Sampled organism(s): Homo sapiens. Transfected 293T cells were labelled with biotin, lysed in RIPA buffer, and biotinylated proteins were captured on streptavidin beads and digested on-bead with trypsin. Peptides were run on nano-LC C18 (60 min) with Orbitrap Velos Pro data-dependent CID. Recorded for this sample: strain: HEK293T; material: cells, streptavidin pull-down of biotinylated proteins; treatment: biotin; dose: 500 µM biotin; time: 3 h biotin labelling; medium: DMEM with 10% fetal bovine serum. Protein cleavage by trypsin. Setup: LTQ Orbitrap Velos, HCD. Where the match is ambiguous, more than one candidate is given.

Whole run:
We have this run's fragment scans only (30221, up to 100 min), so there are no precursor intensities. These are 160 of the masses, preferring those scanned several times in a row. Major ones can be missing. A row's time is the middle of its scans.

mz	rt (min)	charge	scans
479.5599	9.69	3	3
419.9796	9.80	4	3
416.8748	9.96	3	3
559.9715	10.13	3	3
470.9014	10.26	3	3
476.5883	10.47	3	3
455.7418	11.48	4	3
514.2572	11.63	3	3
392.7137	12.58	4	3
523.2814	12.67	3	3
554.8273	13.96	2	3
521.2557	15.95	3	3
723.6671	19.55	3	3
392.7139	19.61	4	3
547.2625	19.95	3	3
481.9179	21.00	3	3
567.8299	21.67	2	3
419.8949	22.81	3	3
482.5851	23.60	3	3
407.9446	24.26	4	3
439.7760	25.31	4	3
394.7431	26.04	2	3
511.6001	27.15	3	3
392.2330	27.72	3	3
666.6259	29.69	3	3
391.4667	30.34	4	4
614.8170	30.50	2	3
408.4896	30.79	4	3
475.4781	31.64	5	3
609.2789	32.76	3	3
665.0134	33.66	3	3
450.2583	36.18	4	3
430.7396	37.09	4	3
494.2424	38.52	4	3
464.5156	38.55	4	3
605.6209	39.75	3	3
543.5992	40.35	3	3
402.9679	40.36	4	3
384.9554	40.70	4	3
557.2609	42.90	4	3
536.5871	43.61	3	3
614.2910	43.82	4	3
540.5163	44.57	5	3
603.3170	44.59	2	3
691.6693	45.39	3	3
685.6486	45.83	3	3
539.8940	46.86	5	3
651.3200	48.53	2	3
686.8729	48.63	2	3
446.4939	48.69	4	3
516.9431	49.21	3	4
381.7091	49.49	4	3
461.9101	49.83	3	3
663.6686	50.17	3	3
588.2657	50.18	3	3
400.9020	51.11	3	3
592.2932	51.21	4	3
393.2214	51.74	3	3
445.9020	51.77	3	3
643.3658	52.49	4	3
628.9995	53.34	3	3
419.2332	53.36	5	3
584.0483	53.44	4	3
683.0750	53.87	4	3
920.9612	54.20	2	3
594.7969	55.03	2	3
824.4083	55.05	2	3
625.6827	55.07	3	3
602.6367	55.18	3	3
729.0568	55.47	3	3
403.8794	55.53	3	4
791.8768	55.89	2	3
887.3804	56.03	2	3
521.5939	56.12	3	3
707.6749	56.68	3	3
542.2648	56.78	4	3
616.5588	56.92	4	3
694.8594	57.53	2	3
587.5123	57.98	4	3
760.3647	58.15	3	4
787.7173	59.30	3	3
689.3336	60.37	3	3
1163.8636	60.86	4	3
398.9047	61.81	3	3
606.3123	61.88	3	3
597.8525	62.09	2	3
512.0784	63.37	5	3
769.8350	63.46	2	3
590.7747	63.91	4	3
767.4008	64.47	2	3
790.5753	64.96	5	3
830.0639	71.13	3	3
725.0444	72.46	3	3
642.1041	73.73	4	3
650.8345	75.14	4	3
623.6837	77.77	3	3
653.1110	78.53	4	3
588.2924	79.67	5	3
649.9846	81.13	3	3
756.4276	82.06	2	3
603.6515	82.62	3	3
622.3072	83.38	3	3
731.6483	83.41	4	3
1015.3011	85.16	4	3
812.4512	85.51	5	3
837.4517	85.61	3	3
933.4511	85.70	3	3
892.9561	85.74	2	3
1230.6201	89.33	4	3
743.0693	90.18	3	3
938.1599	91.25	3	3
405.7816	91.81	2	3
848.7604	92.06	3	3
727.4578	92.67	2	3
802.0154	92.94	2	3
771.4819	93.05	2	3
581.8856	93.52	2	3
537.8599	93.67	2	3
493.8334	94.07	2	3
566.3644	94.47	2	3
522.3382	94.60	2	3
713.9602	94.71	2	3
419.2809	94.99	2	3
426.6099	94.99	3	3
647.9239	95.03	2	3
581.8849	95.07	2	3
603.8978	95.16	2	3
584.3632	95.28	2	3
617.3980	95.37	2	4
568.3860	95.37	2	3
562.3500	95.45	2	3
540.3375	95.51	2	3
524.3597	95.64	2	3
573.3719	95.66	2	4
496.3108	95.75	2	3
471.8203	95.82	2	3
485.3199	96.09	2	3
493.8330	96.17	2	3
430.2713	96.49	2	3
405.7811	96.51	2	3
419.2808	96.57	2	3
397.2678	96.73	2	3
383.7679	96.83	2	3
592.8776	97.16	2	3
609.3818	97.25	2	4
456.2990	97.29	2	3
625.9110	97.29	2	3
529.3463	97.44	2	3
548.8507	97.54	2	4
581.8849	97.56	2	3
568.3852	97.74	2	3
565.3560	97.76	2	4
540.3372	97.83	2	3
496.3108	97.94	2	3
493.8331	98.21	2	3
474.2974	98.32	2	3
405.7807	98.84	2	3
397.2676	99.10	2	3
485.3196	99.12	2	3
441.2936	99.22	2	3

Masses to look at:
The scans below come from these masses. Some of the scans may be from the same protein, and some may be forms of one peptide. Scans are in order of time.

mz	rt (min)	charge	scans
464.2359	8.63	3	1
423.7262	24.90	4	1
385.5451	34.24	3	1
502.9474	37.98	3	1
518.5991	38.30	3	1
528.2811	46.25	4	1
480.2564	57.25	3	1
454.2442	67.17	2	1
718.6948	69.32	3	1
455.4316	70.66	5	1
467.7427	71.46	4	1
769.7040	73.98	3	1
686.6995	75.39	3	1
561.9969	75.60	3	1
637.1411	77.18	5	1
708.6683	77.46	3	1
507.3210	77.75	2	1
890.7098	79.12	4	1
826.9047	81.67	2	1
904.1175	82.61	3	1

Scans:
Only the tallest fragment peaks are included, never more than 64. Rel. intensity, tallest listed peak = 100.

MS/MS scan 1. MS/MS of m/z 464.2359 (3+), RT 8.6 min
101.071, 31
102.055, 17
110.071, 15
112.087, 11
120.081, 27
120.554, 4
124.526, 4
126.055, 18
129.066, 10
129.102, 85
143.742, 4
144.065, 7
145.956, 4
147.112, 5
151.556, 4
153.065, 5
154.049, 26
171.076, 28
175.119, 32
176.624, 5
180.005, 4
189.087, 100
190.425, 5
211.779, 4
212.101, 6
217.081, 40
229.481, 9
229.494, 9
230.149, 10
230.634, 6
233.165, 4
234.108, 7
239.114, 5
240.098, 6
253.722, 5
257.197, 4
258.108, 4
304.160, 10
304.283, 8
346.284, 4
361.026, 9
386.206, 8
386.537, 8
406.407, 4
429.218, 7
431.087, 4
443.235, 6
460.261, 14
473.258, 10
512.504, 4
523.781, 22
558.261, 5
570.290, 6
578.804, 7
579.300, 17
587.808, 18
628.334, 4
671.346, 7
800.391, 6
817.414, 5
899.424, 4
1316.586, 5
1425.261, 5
Identified fragments: {"175.119": "y1", "304.160": "y2", "460.261": "y3", "230.634": "y3^2", "817.414": "y6", "473.258": "y7^2", "523.781": "y8^2", "587.808": "y9^2", "217.081": "b2", "443.235": "y3-NH3", "558.261": "y4-NH3", "671.346": "y5-NH3", "800.391": "y6-NH3", "578.804": "y9-H2O^2", "579.300": "y9-NH3^2", "189.087": "a2", "101.071": "imm. Q", "102.055": "imm. E", "112.087": "imm. R-NH3"}
Candidate: SEQTKEIDRER
Confidence: 99%

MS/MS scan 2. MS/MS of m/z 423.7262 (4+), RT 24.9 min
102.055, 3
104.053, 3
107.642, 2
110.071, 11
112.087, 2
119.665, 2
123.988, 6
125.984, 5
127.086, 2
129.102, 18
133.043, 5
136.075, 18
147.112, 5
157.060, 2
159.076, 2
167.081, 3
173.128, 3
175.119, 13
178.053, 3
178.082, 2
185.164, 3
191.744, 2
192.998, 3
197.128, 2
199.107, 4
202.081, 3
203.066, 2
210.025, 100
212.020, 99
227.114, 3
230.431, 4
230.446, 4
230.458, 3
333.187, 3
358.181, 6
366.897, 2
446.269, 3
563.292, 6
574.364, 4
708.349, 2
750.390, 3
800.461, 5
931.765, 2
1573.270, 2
Identified fragments: {"175.119": "y1", "333.187": "y3", "446.269": "y4", "574.364": "y5", "800.461": "y7", "358.181": "b3", "227.114": "b2-NH3", "102.055": "imm. E", "112.087": "imm. R-NH3", "136.075": "imm. Y"}
Candidate: SRNIGSNYPEKLSAR
Confidence: 90%

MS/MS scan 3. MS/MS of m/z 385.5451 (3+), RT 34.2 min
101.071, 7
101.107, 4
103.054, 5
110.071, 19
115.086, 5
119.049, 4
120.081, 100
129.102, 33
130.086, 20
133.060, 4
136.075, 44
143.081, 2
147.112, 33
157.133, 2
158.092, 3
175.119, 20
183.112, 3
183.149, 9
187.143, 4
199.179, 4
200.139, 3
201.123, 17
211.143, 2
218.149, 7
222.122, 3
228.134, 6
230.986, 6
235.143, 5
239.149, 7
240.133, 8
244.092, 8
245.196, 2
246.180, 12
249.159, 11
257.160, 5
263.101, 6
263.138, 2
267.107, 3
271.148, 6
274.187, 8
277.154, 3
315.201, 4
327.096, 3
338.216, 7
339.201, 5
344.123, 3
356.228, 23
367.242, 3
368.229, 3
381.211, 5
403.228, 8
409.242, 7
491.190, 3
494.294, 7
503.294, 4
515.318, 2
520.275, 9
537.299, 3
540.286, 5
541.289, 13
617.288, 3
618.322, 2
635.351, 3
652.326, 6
Identified fragments: {"147.112": "y1", "246.180": "y2", "409.242": "y3", "537.299": "y4", "652.326": "y5", "257.160": "b2", "356.228": "b3", "503.294": "b4", "618.322": "b5", "129.102": "y1-H2O", "130.086": "y1-NH3", "520.275": "y4-NH3", "239.149": "b2-H2O", "240.133": "b2-NH3", "120.081": "b2-H2O^2", "338.216": "b3-H2O", "339.201": "b3-NH3", "101.107": "a1", "200.139": "internal-QV-CO", "228.134": "internal-QV", "235.143": "internal-YV-CO", "244.092": "internal-DQ", "263.101": "internal-FD", "263.138": "internal-YV", "101.071": "imm. Q", "136.075": "imm. Y"}
Candidate: KQVFDQYVK
Confidence: 99%

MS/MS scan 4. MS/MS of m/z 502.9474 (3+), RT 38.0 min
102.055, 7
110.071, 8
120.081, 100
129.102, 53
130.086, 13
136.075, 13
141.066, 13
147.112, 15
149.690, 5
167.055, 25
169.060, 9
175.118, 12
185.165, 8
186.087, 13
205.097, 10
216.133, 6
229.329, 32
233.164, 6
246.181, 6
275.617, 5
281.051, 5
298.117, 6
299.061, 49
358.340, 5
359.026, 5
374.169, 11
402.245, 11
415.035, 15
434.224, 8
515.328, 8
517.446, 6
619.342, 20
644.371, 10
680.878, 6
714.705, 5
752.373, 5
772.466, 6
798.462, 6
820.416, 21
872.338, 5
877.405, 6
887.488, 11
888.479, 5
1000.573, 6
Identified fragments: {"175.118": "y1", "402.245": "y3", "515.328": "y4", "644.371": "y5", "772.466": "y6", "887.488": "y7", "1000.573": "y8", "205.097": "b2", "102.055": "imm. E", "120.081": "imm. F"}
Candidate: FGSSKIDKELINR
Confidence: 99%

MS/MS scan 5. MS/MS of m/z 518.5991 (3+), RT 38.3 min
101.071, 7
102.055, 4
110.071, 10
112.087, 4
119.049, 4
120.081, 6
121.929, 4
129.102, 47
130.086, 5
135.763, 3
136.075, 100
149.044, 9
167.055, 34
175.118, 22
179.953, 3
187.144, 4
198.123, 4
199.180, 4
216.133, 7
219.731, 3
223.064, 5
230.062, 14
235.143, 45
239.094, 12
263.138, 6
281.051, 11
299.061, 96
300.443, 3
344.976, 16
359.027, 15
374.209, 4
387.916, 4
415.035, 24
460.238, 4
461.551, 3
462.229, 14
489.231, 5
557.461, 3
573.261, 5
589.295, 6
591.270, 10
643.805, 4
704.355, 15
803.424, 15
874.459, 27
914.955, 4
Identified fragments: {"175.118": "y1", "462.229": "y4", "591.270": "y5", "704.355": "y6", "803.424": "y7", "874.459": "y8", "263.138": "b2", "573.261": "y5-H2O", "235.143": "a2", "102.055": "imm. E", "112.087": "imm. R-NH3", "136.075": "imm. Y"}
Candidate: YVDSSKAVIETADR
Confidence: 99%

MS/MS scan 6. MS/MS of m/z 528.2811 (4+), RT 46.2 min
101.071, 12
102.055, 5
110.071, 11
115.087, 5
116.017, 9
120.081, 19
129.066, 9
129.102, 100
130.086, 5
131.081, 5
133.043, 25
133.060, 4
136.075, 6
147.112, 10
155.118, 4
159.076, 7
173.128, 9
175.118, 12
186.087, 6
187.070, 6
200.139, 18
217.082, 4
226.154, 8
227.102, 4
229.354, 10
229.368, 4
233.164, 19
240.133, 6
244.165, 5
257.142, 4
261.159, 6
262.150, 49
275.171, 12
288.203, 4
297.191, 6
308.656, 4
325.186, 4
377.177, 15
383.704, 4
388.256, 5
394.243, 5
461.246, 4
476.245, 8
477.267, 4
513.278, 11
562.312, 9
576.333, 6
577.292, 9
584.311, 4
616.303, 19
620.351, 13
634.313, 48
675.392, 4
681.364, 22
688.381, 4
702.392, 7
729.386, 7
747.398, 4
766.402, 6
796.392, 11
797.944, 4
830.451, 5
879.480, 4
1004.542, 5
Identified fragments: {"175.118": "y1", "262.150": "y2", "377.177": "y3", "476.245": "y4", "577.292": "y5", "634.313": "y6", "747.398": "y7", "200.139": "b2", "297.191": "b3", "394.243": "b8^2", "616.303": "y6-H2O", "308.656": "y6-H2O^2", "729.386": "y7-H2O", "133.043": "imm. C(cam)"}
Candidate: AKPKAPPPSLTDC[Carbamidomethyl]IGTVDSR
Confidence: 99%

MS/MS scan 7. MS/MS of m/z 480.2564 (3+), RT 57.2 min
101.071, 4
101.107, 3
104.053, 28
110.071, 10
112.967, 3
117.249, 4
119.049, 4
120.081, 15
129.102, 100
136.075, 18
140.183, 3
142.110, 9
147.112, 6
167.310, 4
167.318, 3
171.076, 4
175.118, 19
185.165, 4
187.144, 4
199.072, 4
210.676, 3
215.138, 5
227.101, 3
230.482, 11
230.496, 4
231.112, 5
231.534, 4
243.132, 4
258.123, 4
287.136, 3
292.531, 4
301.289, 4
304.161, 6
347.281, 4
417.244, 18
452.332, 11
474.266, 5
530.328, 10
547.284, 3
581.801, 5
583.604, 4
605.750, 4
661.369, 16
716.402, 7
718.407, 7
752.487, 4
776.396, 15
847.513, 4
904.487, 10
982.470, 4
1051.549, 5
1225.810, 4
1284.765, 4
Identified fragments: {"175.118": "y1", "304.161": "y2", "417.244": "y3", "530.328": "y4", "661.369": "y5", "776.396": "y6", "904.487": "y7", "1051.549": "y8", "287.136": "y2-NH3", "581.801": "y9-NH3^2", "101.071": "imm. Q", "101.107": "imm. K", "104.053": "imm. M", "120.081": "imm. F"}
Candidate: MKQFKDMLLER
Confidence: 98%

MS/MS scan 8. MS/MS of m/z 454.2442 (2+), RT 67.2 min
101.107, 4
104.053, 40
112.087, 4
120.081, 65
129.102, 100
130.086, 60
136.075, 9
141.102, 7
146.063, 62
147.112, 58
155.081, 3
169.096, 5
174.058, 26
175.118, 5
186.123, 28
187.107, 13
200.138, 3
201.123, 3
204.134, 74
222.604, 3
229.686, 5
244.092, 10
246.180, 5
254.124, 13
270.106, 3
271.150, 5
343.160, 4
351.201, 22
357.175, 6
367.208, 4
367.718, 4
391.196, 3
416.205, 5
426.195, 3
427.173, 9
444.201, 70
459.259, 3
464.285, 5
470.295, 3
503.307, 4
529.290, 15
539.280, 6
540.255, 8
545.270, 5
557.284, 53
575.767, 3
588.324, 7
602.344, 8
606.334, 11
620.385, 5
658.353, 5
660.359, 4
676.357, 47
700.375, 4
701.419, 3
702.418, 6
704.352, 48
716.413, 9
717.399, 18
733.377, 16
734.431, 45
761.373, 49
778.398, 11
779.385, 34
Identified fragments: {"147.112": "y1", "204.134": "y2", "351.201": "y3", "464.285": "y4", "620.385": "y5", "734.431": "y6", "367.718": "y6^2", "174.058": "b1", "444.201": "b3", "557.284": "b4", "704.352": "b5", "761.373": "b6", "129.102": "y1-H2O", "130.086": "y1-NH3", "186.123": "y2-H2O", "187.107": "y2-NH3", "717.399": "y6-NH3", "427.173": "b3-NH3", "540.255": "b4-NH3", "146.063": "a1", "416.205": "a3", "529.290": "a4", "676.357": "a5", "733.377": "a6", "271.150": "internal-NR", "101.107": "imm. K", "104.053": "imm. M", "112.087": "imm. R-NH3", "120.081": "imm. F"}
Candidate: [Acetyl]-MNRLFGK
Confidence: 99%

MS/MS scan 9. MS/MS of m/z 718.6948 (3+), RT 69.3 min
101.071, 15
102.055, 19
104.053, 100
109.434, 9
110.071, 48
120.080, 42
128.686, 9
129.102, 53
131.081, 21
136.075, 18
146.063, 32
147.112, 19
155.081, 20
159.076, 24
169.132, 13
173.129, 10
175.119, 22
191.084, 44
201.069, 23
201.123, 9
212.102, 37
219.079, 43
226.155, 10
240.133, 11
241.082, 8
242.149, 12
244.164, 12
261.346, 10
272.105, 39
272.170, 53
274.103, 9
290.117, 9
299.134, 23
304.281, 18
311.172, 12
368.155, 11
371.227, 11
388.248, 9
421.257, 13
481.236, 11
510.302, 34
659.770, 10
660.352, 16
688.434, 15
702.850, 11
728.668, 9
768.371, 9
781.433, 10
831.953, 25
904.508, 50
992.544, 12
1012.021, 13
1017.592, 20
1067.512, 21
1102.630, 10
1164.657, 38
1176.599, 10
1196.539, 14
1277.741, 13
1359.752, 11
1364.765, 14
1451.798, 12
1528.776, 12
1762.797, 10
Identified fragments: {"147.112": "y1", "688.434": "y6", "904.508": "y8", "1017.592": "y9", "1164.657": "y10", "1277.741": "y11", "1364.765": "y12", "1451.798": "y13", "831.953": "y15^2", "1012.021": "y19^2", "219.079": "b2", "290.117": "b3", "129.102": "y1-H2O", "371.227": "y3-NH3", "201.069": "b2-H2O", "272.105": "b3-H2O", "191.084": "a2", "131.081": "internal-SA-CO", "159.076": "internal-SA", "173.129": "internal-SI-CO", "201.123": "internal-SI", "212.102": "internal-PN", "242.149": "internal-QI", "274.103": "internal-ASD", "299.134": "internal-PNS", "101.071": "imm. Q", "104.053": "imm. M", "120.080": "imm. F"}
Candidate: MSASDPNSSIFLTDTAKQIK
Confidence: 99%

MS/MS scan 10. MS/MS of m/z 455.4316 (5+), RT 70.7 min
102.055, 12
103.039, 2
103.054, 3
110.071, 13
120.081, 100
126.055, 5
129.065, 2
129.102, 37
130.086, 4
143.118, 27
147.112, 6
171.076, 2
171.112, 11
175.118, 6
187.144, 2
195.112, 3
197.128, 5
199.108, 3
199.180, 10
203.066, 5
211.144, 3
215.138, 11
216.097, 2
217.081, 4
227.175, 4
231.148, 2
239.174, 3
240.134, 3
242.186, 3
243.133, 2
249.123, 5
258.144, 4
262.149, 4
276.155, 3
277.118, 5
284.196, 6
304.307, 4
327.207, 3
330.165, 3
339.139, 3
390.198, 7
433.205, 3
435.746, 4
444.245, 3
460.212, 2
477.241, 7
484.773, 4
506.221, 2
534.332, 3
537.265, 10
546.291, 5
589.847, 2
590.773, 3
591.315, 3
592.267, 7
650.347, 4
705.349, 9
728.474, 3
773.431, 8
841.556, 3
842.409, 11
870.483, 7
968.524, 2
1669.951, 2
Identified fragments: {"175.118": "y1", "262.149": "y2", "477.241": "y4", "592.267": "y5", "705.349": "y6", "842.409": "y7", "590.773": "y10^2", "242.186": "b2", "444.245": "b4", "591.315": "b5", "460.212": "y4-NH3", "339.139": "internal-SNH", "537.265": "internal-FFEL", "102.055": "imm. E", "110.071": "imm. H", "120.081": "imm. F"}
Candidate: IKSDFFELLSNHHLDSQSR
Confidence: 99%

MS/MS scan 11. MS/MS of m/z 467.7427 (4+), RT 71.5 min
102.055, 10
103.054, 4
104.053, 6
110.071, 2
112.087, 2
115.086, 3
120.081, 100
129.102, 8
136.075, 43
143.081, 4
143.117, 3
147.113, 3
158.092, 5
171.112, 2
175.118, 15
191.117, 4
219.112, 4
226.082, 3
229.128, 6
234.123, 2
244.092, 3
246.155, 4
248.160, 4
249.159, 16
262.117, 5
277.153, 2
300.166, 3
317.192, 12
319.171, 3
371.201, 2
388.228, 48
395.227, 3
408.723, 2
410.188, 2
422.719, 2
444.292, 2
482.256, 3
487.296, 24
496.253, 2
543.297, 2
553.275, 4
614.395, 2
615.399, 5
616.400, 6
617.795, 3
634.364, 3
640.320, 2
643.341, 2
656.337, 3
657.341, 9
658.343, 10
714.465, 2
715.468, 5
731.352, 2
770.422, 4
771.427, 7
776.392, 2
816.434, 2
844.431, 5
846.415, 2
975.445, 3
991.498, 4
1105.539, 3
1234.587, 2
Identified fragments: {"175.118": "y1", "246.155": "y2", "317.192": "y3", "388.228": "y4", "487.296": "y5", "634.364": "y6", "731.352": "b6", "844.431": "b7", "422.719": "b7^2", "991.498": "b8", "496.253": "b8^2", "1105.539": "b9", "553.275": "b9^2", "1234.587": "b10", "617.795": "b10^2", "158.092": "y1-NH3", "229.128": "y2-NH3", "300.166": "y3-NH3", "371.201": "y4-NH3", "816.434": "a7", "115.086": "internal-AA-CO", "143.081": "internal-AA", "143.117": "internal-VA-CO", "171.112": "internal-VA", "226.082": "internal-NE-H2O", "234.123": "internal-FN-CO", "244.092": "internal-NE", "262.117": "internal-FN", "102.055": "imm. E", "104.053": "imm. M", "112.087": "imm. R-NH3", "120.081": "imm. F"}
Candidate: MKDREALFNEFVAAAR
Confidence: 99%

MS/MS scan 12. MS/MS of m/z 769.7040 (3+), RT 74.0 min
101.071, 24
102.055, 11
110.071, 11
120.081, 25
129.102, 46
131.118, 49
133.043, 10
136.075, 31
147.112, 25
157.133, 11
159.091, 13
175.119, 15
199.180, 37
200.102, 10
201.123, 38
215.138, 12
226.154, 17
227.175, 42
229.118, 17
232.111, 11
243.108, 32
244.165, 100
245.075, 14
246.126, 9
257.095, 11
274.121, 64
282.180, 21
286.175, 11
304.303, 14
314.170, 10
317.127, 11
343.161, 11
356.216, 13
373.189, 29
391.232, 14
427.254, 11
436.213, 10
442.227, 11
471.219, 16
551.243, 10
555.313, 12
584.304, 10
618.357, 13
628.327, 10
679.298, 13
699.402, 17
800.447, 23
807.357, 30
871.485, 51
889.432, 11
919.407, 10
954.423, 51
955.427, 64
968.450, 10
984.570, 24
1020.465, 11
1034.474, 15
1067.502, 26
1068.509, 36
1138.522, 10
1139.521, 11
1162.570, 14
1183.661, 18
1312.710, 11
Identified fragments: {"147.112": "y1", "244.165": "y2", "391.232": "y3", "618.357": "y6", "1034.474": "y10", "1162.570": "y11", "274.121": "b2", "373.189": "b3", "129.102": "y1-H2O", "226.154": "y2-H2O", "246.126": "a2", "314.170": "internal-IAE", "343.161": "internal-DGGI", "102.055": "imm. E", "120.081": "imm. F", "133.043": "imm. C(cam)"}
Candidate: LC[Carbamidomethyl]VIAEC[Carbamidomethyl]GELKEGDDGGIFPK
Confidence: 90%

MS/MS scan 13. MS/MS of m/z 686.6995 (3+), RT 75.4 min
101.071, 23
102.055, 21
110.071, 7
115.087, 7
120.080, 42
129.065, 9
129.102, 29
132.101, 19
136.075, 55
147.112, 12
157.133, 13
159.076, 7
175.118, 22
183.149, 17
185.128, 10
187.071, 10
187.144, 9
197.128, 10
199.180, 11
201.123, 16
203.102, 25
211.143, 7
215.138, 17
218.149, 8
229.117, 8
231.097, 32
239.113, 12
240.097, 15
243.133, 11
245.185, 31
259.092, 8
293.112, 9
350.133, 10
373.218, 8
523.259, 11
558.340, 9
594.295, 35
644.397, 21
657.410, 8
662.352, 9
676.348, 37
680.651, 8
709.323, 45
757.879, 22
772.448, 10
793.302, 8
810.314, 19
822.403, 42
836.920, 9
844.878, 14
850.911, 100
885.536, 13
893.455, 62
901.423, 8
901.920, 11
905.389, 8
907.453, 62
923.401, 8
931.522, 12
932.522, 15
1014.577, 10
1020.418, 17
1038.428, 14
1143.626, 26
Identified fragments: {"132.101": "y1", "245.185": "y2", "676.348": "b12^2", "757.879": "b13^2", "822.403": "b14^2", "850.911": "b15^2", "907.453": "b16^2", "350.133": "internal-YEG", "102.055": "imm. E", "136.075": "imm. Y"}
Candidate: LRRESPESEGPIYEGLIL
Confidence: 90%

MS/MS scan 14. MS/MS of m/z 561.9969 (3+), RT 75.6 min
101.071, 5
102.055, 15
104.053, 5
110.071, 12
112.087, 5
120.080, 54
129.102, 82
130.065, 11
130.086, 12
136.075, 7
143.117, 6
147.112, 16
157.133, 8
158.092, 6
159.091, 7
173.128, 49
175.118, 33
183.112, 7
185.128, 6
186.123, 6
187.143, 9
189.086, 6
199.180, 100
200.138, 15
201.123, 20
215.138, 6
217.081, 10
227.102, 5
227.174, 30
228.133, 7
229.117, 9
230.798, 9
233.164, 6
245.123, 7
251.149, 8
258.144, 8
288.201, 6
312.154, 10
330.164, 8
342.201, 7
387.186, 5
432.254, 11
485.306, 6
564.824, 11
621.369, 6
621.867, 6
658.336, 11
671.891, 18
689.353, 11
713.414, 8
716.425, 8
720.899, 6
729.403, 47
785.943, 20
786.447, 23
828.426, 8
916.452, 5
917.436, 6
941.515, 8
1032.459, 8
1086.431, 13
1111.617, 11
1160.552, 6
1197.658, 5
Identified fragments: {"175.118": "y1", "432.254": "y4", "689.353": "y6", "564.824": "y10^2", "621.369": "y11^2", "671.891": "y12^2", "729.403": "y13^2", "785.943": "y14^2", "227.174": "b2", "342.201": "b3", "158.092": "y1-NH3", "245.123": "y2-NH3", "828.426": "y7-NH3", "941.515": "y8-NH3", "1111.617": "y10-NH3", "199.180": "a2", "258.144": "internal-AVS", "312.154": "internal-LDT-H2O", "330.164": "internal-LDT", "387.186": "internal-DTLG", "101.071": "imm. Q", "102.055": "imm. E", "112.087": "imm. R-NH3", "621.867": "y11^2 iso1", "786.447": "y14^2 iso1"}
Candidate: ILDTLGLLRQEAVSR
Confidence: 99%

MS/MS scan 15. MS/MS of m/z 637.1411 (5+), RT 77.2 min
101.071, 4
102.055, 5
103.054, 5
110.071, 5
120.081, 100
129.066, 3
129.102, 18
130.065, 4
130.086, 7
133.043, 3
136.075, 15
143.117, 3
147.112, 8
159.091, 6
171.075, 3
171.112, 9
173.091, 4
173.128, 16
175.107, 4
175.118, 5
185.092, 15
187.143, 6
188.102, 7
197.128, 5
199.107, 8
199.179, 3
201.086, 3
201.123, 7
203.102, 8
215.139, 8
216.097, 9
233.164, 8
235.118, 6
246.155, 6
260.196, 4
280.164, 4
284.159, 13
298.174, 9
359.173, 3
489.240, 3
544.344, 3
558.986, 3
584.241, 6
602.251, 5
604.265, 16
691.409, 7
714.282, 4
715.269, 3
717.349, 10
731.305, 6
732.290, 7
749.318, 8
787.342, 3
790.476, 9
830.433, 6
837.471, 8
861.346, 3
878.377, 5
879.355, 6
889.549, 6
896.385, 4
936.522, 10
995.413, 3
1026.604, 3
Identified fragments: {"147.112": "y1", "260.196": "y2", "544.344": "y5", "691.409": "y6", "790.476": "y7", "889.549": "y8", "1026.604": "y9", "837.471": "y15^2", "936.522": "y17^2", "216.097": "b2", "602.251": "b6", "749.318": "b7", "896.385": "b8", "129.102": "y1-H2O", "130.086": "y1-NH3", "584.241": "b6-H2O", "731.305": "b7-H2O", "732.290": "b7-NH3", "878.377": "b8-H2O", "879.355": "b8-NH3", "188.102": "a2", "171.112": "internal-PT-CO", "173.128": "internal-TV-CO", "175.107": "internal-TT-CO", "185.092": "internal-TT-H2O", "187.143": "internal-IT-CO", "197.128": "internal-VP", "199.107": "internal-PT", "201.123": "internal-TV", "203.102": "internal-TT", "215.139": "internal-IT", "235.118": "internal-PH", "280.164": "internal-TVP-H2O", "298.174": "internal-TVP", "101.071": "imm. Q", "110.071": "imm. H", "120.081": "imm. F"}
Candidate: NTNGSQFFITTVPTPHLDGKHVVFGQVIK
Confidence: 90%

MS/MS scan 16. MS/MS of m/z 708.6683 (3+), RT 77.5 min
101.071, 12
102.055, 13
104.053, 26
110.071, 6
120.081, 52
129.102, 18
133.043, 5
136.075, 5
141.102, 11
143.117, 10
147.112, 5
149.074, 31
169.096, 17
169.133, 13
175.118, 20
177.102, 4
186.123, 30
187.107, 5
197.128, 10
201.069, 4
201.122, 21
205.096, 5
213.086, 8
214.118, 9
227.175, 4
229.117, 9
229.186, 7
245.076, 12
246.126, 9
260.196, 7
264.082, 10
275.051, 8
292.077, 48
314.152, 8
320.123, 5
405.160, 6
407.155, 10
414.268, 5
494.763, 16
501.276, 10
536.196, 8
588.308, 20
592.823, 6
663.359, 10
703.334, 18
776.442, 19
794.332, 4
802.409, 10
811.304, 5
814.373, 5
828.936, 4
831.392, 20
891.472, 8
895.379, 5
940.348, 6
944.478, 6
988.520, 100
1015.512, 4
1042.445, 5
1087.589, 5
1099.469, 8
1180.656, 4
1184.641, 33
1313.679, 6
Identified fragments: {"175.118": "y1", "663.359": "y5", "776.442": "y6", "891.472": "y7", "988.520": "y8", "494.763": "y8^2", "1087.589": "y9", "1184.641": "y10", "592.823": "y10^2", "1313.679": "y11", "292.077": "b2", "405.160": "b3", "811.304": "b7", "940.348": "b8", "264.082": "a2", "169.133": "internal-PV-CO", "177.102": "internal-GF-CO", "197.128": "internal-PV", "201.122": "internal-IS", "205.096": "internal-GF", "213.086": "internal-PD", "229.117": "internal-DL", "245.076": "internal-DE", "320.123": "internal-GFD", "407.155": "internal-SGFD", "102.055": "imm. E", "104.053": "imm. M", "120.081": "imm. F", "133.043": "imm. C(cam)"}
Candidate: MC[Carbamidomethyl]ISGFDEPVPDLC[Carbamidomethyl]SLKR
Confidence: 99%

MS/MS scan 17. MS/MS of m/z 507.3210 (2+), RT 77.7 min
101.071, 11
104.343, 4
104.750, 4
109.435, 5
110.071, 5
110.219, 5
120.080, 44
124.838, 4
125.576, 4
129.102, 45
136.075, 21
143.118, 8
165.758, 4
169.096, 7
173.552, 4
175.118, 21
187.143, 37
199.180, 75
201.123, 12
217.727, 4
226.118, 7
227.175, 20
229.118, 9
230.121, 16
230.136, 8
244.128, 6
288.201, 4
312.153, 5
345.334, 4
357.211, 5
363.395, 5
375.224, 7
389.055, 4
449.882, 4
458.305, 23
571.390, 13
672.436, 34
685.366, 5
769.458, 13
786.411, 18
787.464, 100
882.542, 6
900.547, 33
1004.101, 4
Identified fragments: {"175.118": "y1", "288.201": "y2", "458.305": "y4", "571.390": "y5", "672.436": "y6", "787.464": "y7", "900.547": "y8", "227.175": "b2", "769.458": "y7-H2O", "882.542": "y8-H2O", "199.180": "a2", "201.123": "internal-LD-CO", "229.118": "internal-LD"}
Candidate: ILDTLGLLR
Confidence: 99%

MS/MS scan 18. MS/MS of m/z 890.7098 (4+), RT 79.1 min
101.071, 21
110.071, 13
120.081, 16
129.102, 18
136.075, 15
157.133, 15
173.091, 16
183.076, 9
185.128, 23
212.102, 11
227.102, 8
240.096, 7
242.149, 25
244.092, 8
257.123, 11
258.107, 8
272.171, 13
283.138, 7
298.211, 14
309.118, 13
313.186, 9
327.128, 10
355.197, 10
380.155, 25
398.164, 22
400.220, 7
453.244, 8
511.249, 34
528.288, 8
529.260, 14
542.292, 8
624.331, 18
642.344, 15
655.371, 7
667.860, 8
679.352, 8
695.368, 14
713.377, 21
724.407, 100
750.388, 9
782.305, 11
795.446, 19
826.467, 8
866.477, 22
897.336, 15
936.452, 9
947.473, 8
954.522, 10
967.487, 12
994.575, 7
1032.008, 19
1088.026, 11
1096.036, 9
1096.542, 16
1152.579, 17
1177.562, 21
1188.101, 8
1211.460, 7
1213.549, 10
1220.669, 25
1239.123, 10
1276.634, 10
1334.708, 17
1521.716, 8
Identified fragments: {"272.171": "y2", "528.288": "y4", "724.407": "y6", "795.446": "y7", "866.477": "y8", "994.575": "y9", "1220.669": "y11", "1334.708": "y12", "667.860": "y12^2", "967.487": "y17^2", "1032.008": "y18^2", "1096.036": "y19^2", "1152.579": "y20^2", "1188.101": "y21^2", "258.107": "b3", "529.260": "b6", "642.344": "b7", "713.377": "b8", "826.467": "b9", "954.522": "b10", "183.076": "b2-H2O", "240.096": "b3-H2O", "327.128": "b4-H2O", "398.164": "b5-H2O", "511.249": "b6-H2O", "624.331": "b7-H2O", "695.368": "b8-H2O", "173.091": "a2", "157.133": "internal-AL-CO", "185.128": "internal-AL", "212.102": "internal-NP", "227.102": "internal-PE", "242.149": "internal-LQ", "244.092": "internal-DQ", "257.123": "internal-QQ", "298.211": "internal-ALL", "313.186": "internal-ALQ", "355.197": "internal-PEK", "400.220": "internal-EKAA", "453.244": "internal-PVQQ", "101.071": "imm. Q", "1096.542": "y19^2 iso1"}
Candidate: EAGSALLALQQTALQEDQENINPEKAAPVQQPR as its M+2 isotope
Confidence: 95%

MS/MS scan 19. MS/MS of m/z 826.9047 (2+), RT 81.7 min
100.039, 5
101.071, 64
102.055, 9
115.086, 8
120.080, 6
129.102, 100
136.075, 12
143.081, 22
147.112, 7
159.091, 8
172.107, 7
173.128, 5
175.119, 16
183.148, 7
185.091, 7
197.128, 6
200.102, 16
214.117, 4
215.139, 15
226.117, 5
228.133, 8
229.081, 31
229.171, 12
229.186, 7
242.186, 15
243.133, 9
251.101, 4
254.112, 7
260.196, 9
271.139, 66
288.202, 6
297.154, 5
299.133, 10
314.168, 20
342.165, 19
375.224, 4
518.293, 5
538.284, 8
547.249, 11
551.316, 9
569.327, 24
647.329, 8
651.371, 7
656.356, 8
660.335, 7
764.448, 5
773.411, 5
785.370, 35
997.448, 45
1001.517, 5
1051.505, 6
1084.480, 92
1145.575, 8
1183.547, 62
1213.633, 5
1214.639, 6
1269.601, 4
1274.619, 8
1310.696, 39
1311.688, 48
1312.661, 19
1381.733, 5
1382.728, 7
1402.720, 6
Identified fragments: {"175.119": "y1", "785.370": "y5", "997.448": "y7", "1084.480": "y8", "1183.547": "y9", "100.039": "b1", "229.081": "b2", "342.165": "b3", "569.327": "b5", "656.356": "b6", "551.316": "b5-H2O", "314.168": "a3", "102.055": "imm. E", "120.080": "imm. F", "136.075": "imm. Y", "159.091": "imm. W"}
Candidate: [Acetyl]-GEIKVSPDYNWFR
Confidence: 99%
Probably mixed in: AAQAPSSFQLLYDLK, 2+, precursor 826.43. Ions: b2 143.081, y1 147.112, y2 260.196, b3 271.139, y3 375.224, y4 538.284, y5 651.371, y6 764.448, y10 1213.633, y11 1310.696, y12 1381.733

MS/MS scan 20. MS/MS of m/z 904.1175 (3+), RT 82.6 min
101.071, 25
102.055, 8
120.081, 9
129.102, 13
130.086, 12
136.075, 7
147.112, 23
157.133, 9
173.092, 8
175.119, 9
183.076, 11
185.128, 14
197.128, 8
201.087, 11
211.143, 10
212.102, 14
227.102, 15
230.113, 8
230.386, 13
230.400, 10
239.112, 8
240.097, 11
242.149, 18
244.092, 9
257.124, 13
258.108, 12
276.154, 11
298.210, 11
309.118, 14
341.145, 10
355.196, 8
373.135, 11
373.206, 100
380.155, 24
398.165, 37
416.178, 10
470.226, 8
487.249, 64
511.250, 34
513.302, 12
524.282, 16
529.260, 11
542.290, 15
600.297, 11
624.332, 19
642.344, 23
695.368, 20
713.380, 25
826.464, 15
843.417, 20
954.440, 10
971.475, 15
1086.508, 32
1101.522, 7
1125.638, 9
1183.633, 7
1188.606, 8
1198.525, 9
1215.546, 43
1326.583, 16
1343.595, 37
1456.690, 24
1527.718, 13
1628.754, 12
Identified fragments: {"147.112": "y1", "276.154": "y2", "373.206": "y3", "487.249": "y4", "843.417": "y7", "971.475": "y8", "1086.508": "y9", "1215.546": "y10", "1343.595": "y11", "1456.690": "y12", "1527.718": "y13", "201.087": "b2", "258.108": "b3", "416.178": "b5", "529.260": "b6", "642.344": "b7", "713.380": "b8", "826.464": "b9", "1183.633": "b12", "129.102": "y1-H2O", "130.086": "y1-NH3", "355.196": "y3-H2O", "470.226": "y4-NH3", "1198.525": "y10-NH3", "1326.583": "y11-NH3", "183.076": "b2-H2O", "240.097": "b3-H2O", "398.165": "b5-H2O", "511.250": "b6-H2O", "624.332": "b7-H2O", "695.368": "b8-H2O", "102.055": "a1", "173.092": "a2", "230.113": "a3", "157.133": "internal-AL-CO", "185.128": "internal-AL", "212.102": "internal-NP", "227.102": "internal-PE", "242.149": "internal-LQ", "244.092": "internal-DQ", "257.124": "internal-QQ", "298.210": "internal-ALL", "341.145": "internal-NPE", "373.135": "internal-QED", "101.071": "imm. Q"}
Candidate: EAGSALLALQQTALQEDQENINPEK
Confidence: 99%

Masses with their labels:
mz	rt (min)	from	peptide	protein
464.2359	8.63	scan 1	SEQTKEIDRER	TCERG1
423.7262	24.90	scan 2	SRNIGSNYPEKLSAR	RBBP6
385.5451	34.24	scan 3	KQVFDQYVK	TCERG1
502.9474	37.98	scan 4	FGSSKIDKELINR	WARS1
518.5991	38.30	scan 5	YVDSSKAVIETADR	PPID
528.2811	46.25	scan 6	AKPKAPPPSLTDC[Carbamidomethyl]IGTVDSR	CHMP5
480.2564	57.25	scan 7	MKQFKDMLLER	TCERG1
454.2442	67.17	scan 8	[Acetyl]-MNRLFGK	CHMP5
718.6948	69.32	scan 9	MSASDPNSSIFLTDTAKQIK	WARS1
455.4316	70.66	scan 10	IKSDFFELLSNHHLDSQSR	TCERG1
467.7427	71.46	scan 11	MKDREALFNEFVAAAR	TCERG1
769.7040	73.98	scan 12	LC[Carbamidomethyl]VIAEC[Carbamidomethyl]GELKEGDDGGIFPK	PPID
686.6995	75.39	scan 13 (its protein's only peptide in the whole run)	LRRESPESEGPIYEGLIL	VPS35 (rests on one peptide)
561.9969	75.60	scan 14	ILDTLGLLRQEAVSR	SLC4A1AP
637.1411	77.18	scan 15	NTNGSQFFITTVPTPHLDGKHVVFGQVIK	PPID
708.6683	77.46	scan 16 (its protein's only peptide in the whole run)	MC[Carbamidomethyl]ISGFDEPVPDLC[Carbamidomethyl]SLKR	TSEN54 (rests on one peptide)
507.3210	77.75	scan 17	ILDTLGLLR	SLC4A1AP
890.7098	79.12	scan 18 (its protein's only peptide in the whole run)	EAGSALLALQQTALQEDQENINPEKAAPVQQPR as its M+2 isotope	CCNA2 (rests on one peptide)
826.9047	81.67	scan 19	[Acetyl]-GEIKVSPDYNWFR	SPG21
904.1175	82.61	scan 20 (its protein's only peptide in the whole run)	EAGSALLALQQTALQEDQENINPEK	CCNA2 (rests on one peptide)

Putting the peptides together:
- Scans 1, 3, 7, 10 and 11: 5 peptides of Transcription elongation regulator 1 (TCERG1, O14776). These scans cover residues 663-673, 703-711, 766-781, 795-813 and 881-891 of its 1098 residues.
- Scans 4 and 9: 2 peptides of Tryptophan--tRNA ligase, cytoplasmic (WARS1, P23381). These scans cover residues 107-119 and 350-369 of its 471 residues.
- Scans 5, 12 and 15: 3 peptides of Peptidyl-prolyl cis-trans isomerase D (PPID, Q08752). These scans cover residues 126-154, 175-195 and 252-265 of its 370 residues.
- Scans 6 and 8: 2 peptides of Charged multivesicular body protein 5 (CHMP5, Q9NZZ3). These scans cover residues 1-27 of its 219 residues.
- Scans 14 and 17: 2 peptides of Kanadaptin (SLC4A1AP, Q9BWU0). These scans cover residues 383-397 of its 742 residues.
- Scans 18 and 20: 2 peptides of Cyclin-A2 (CCNA2, P20248). These scans cover residues 13-45 of its 432 residues.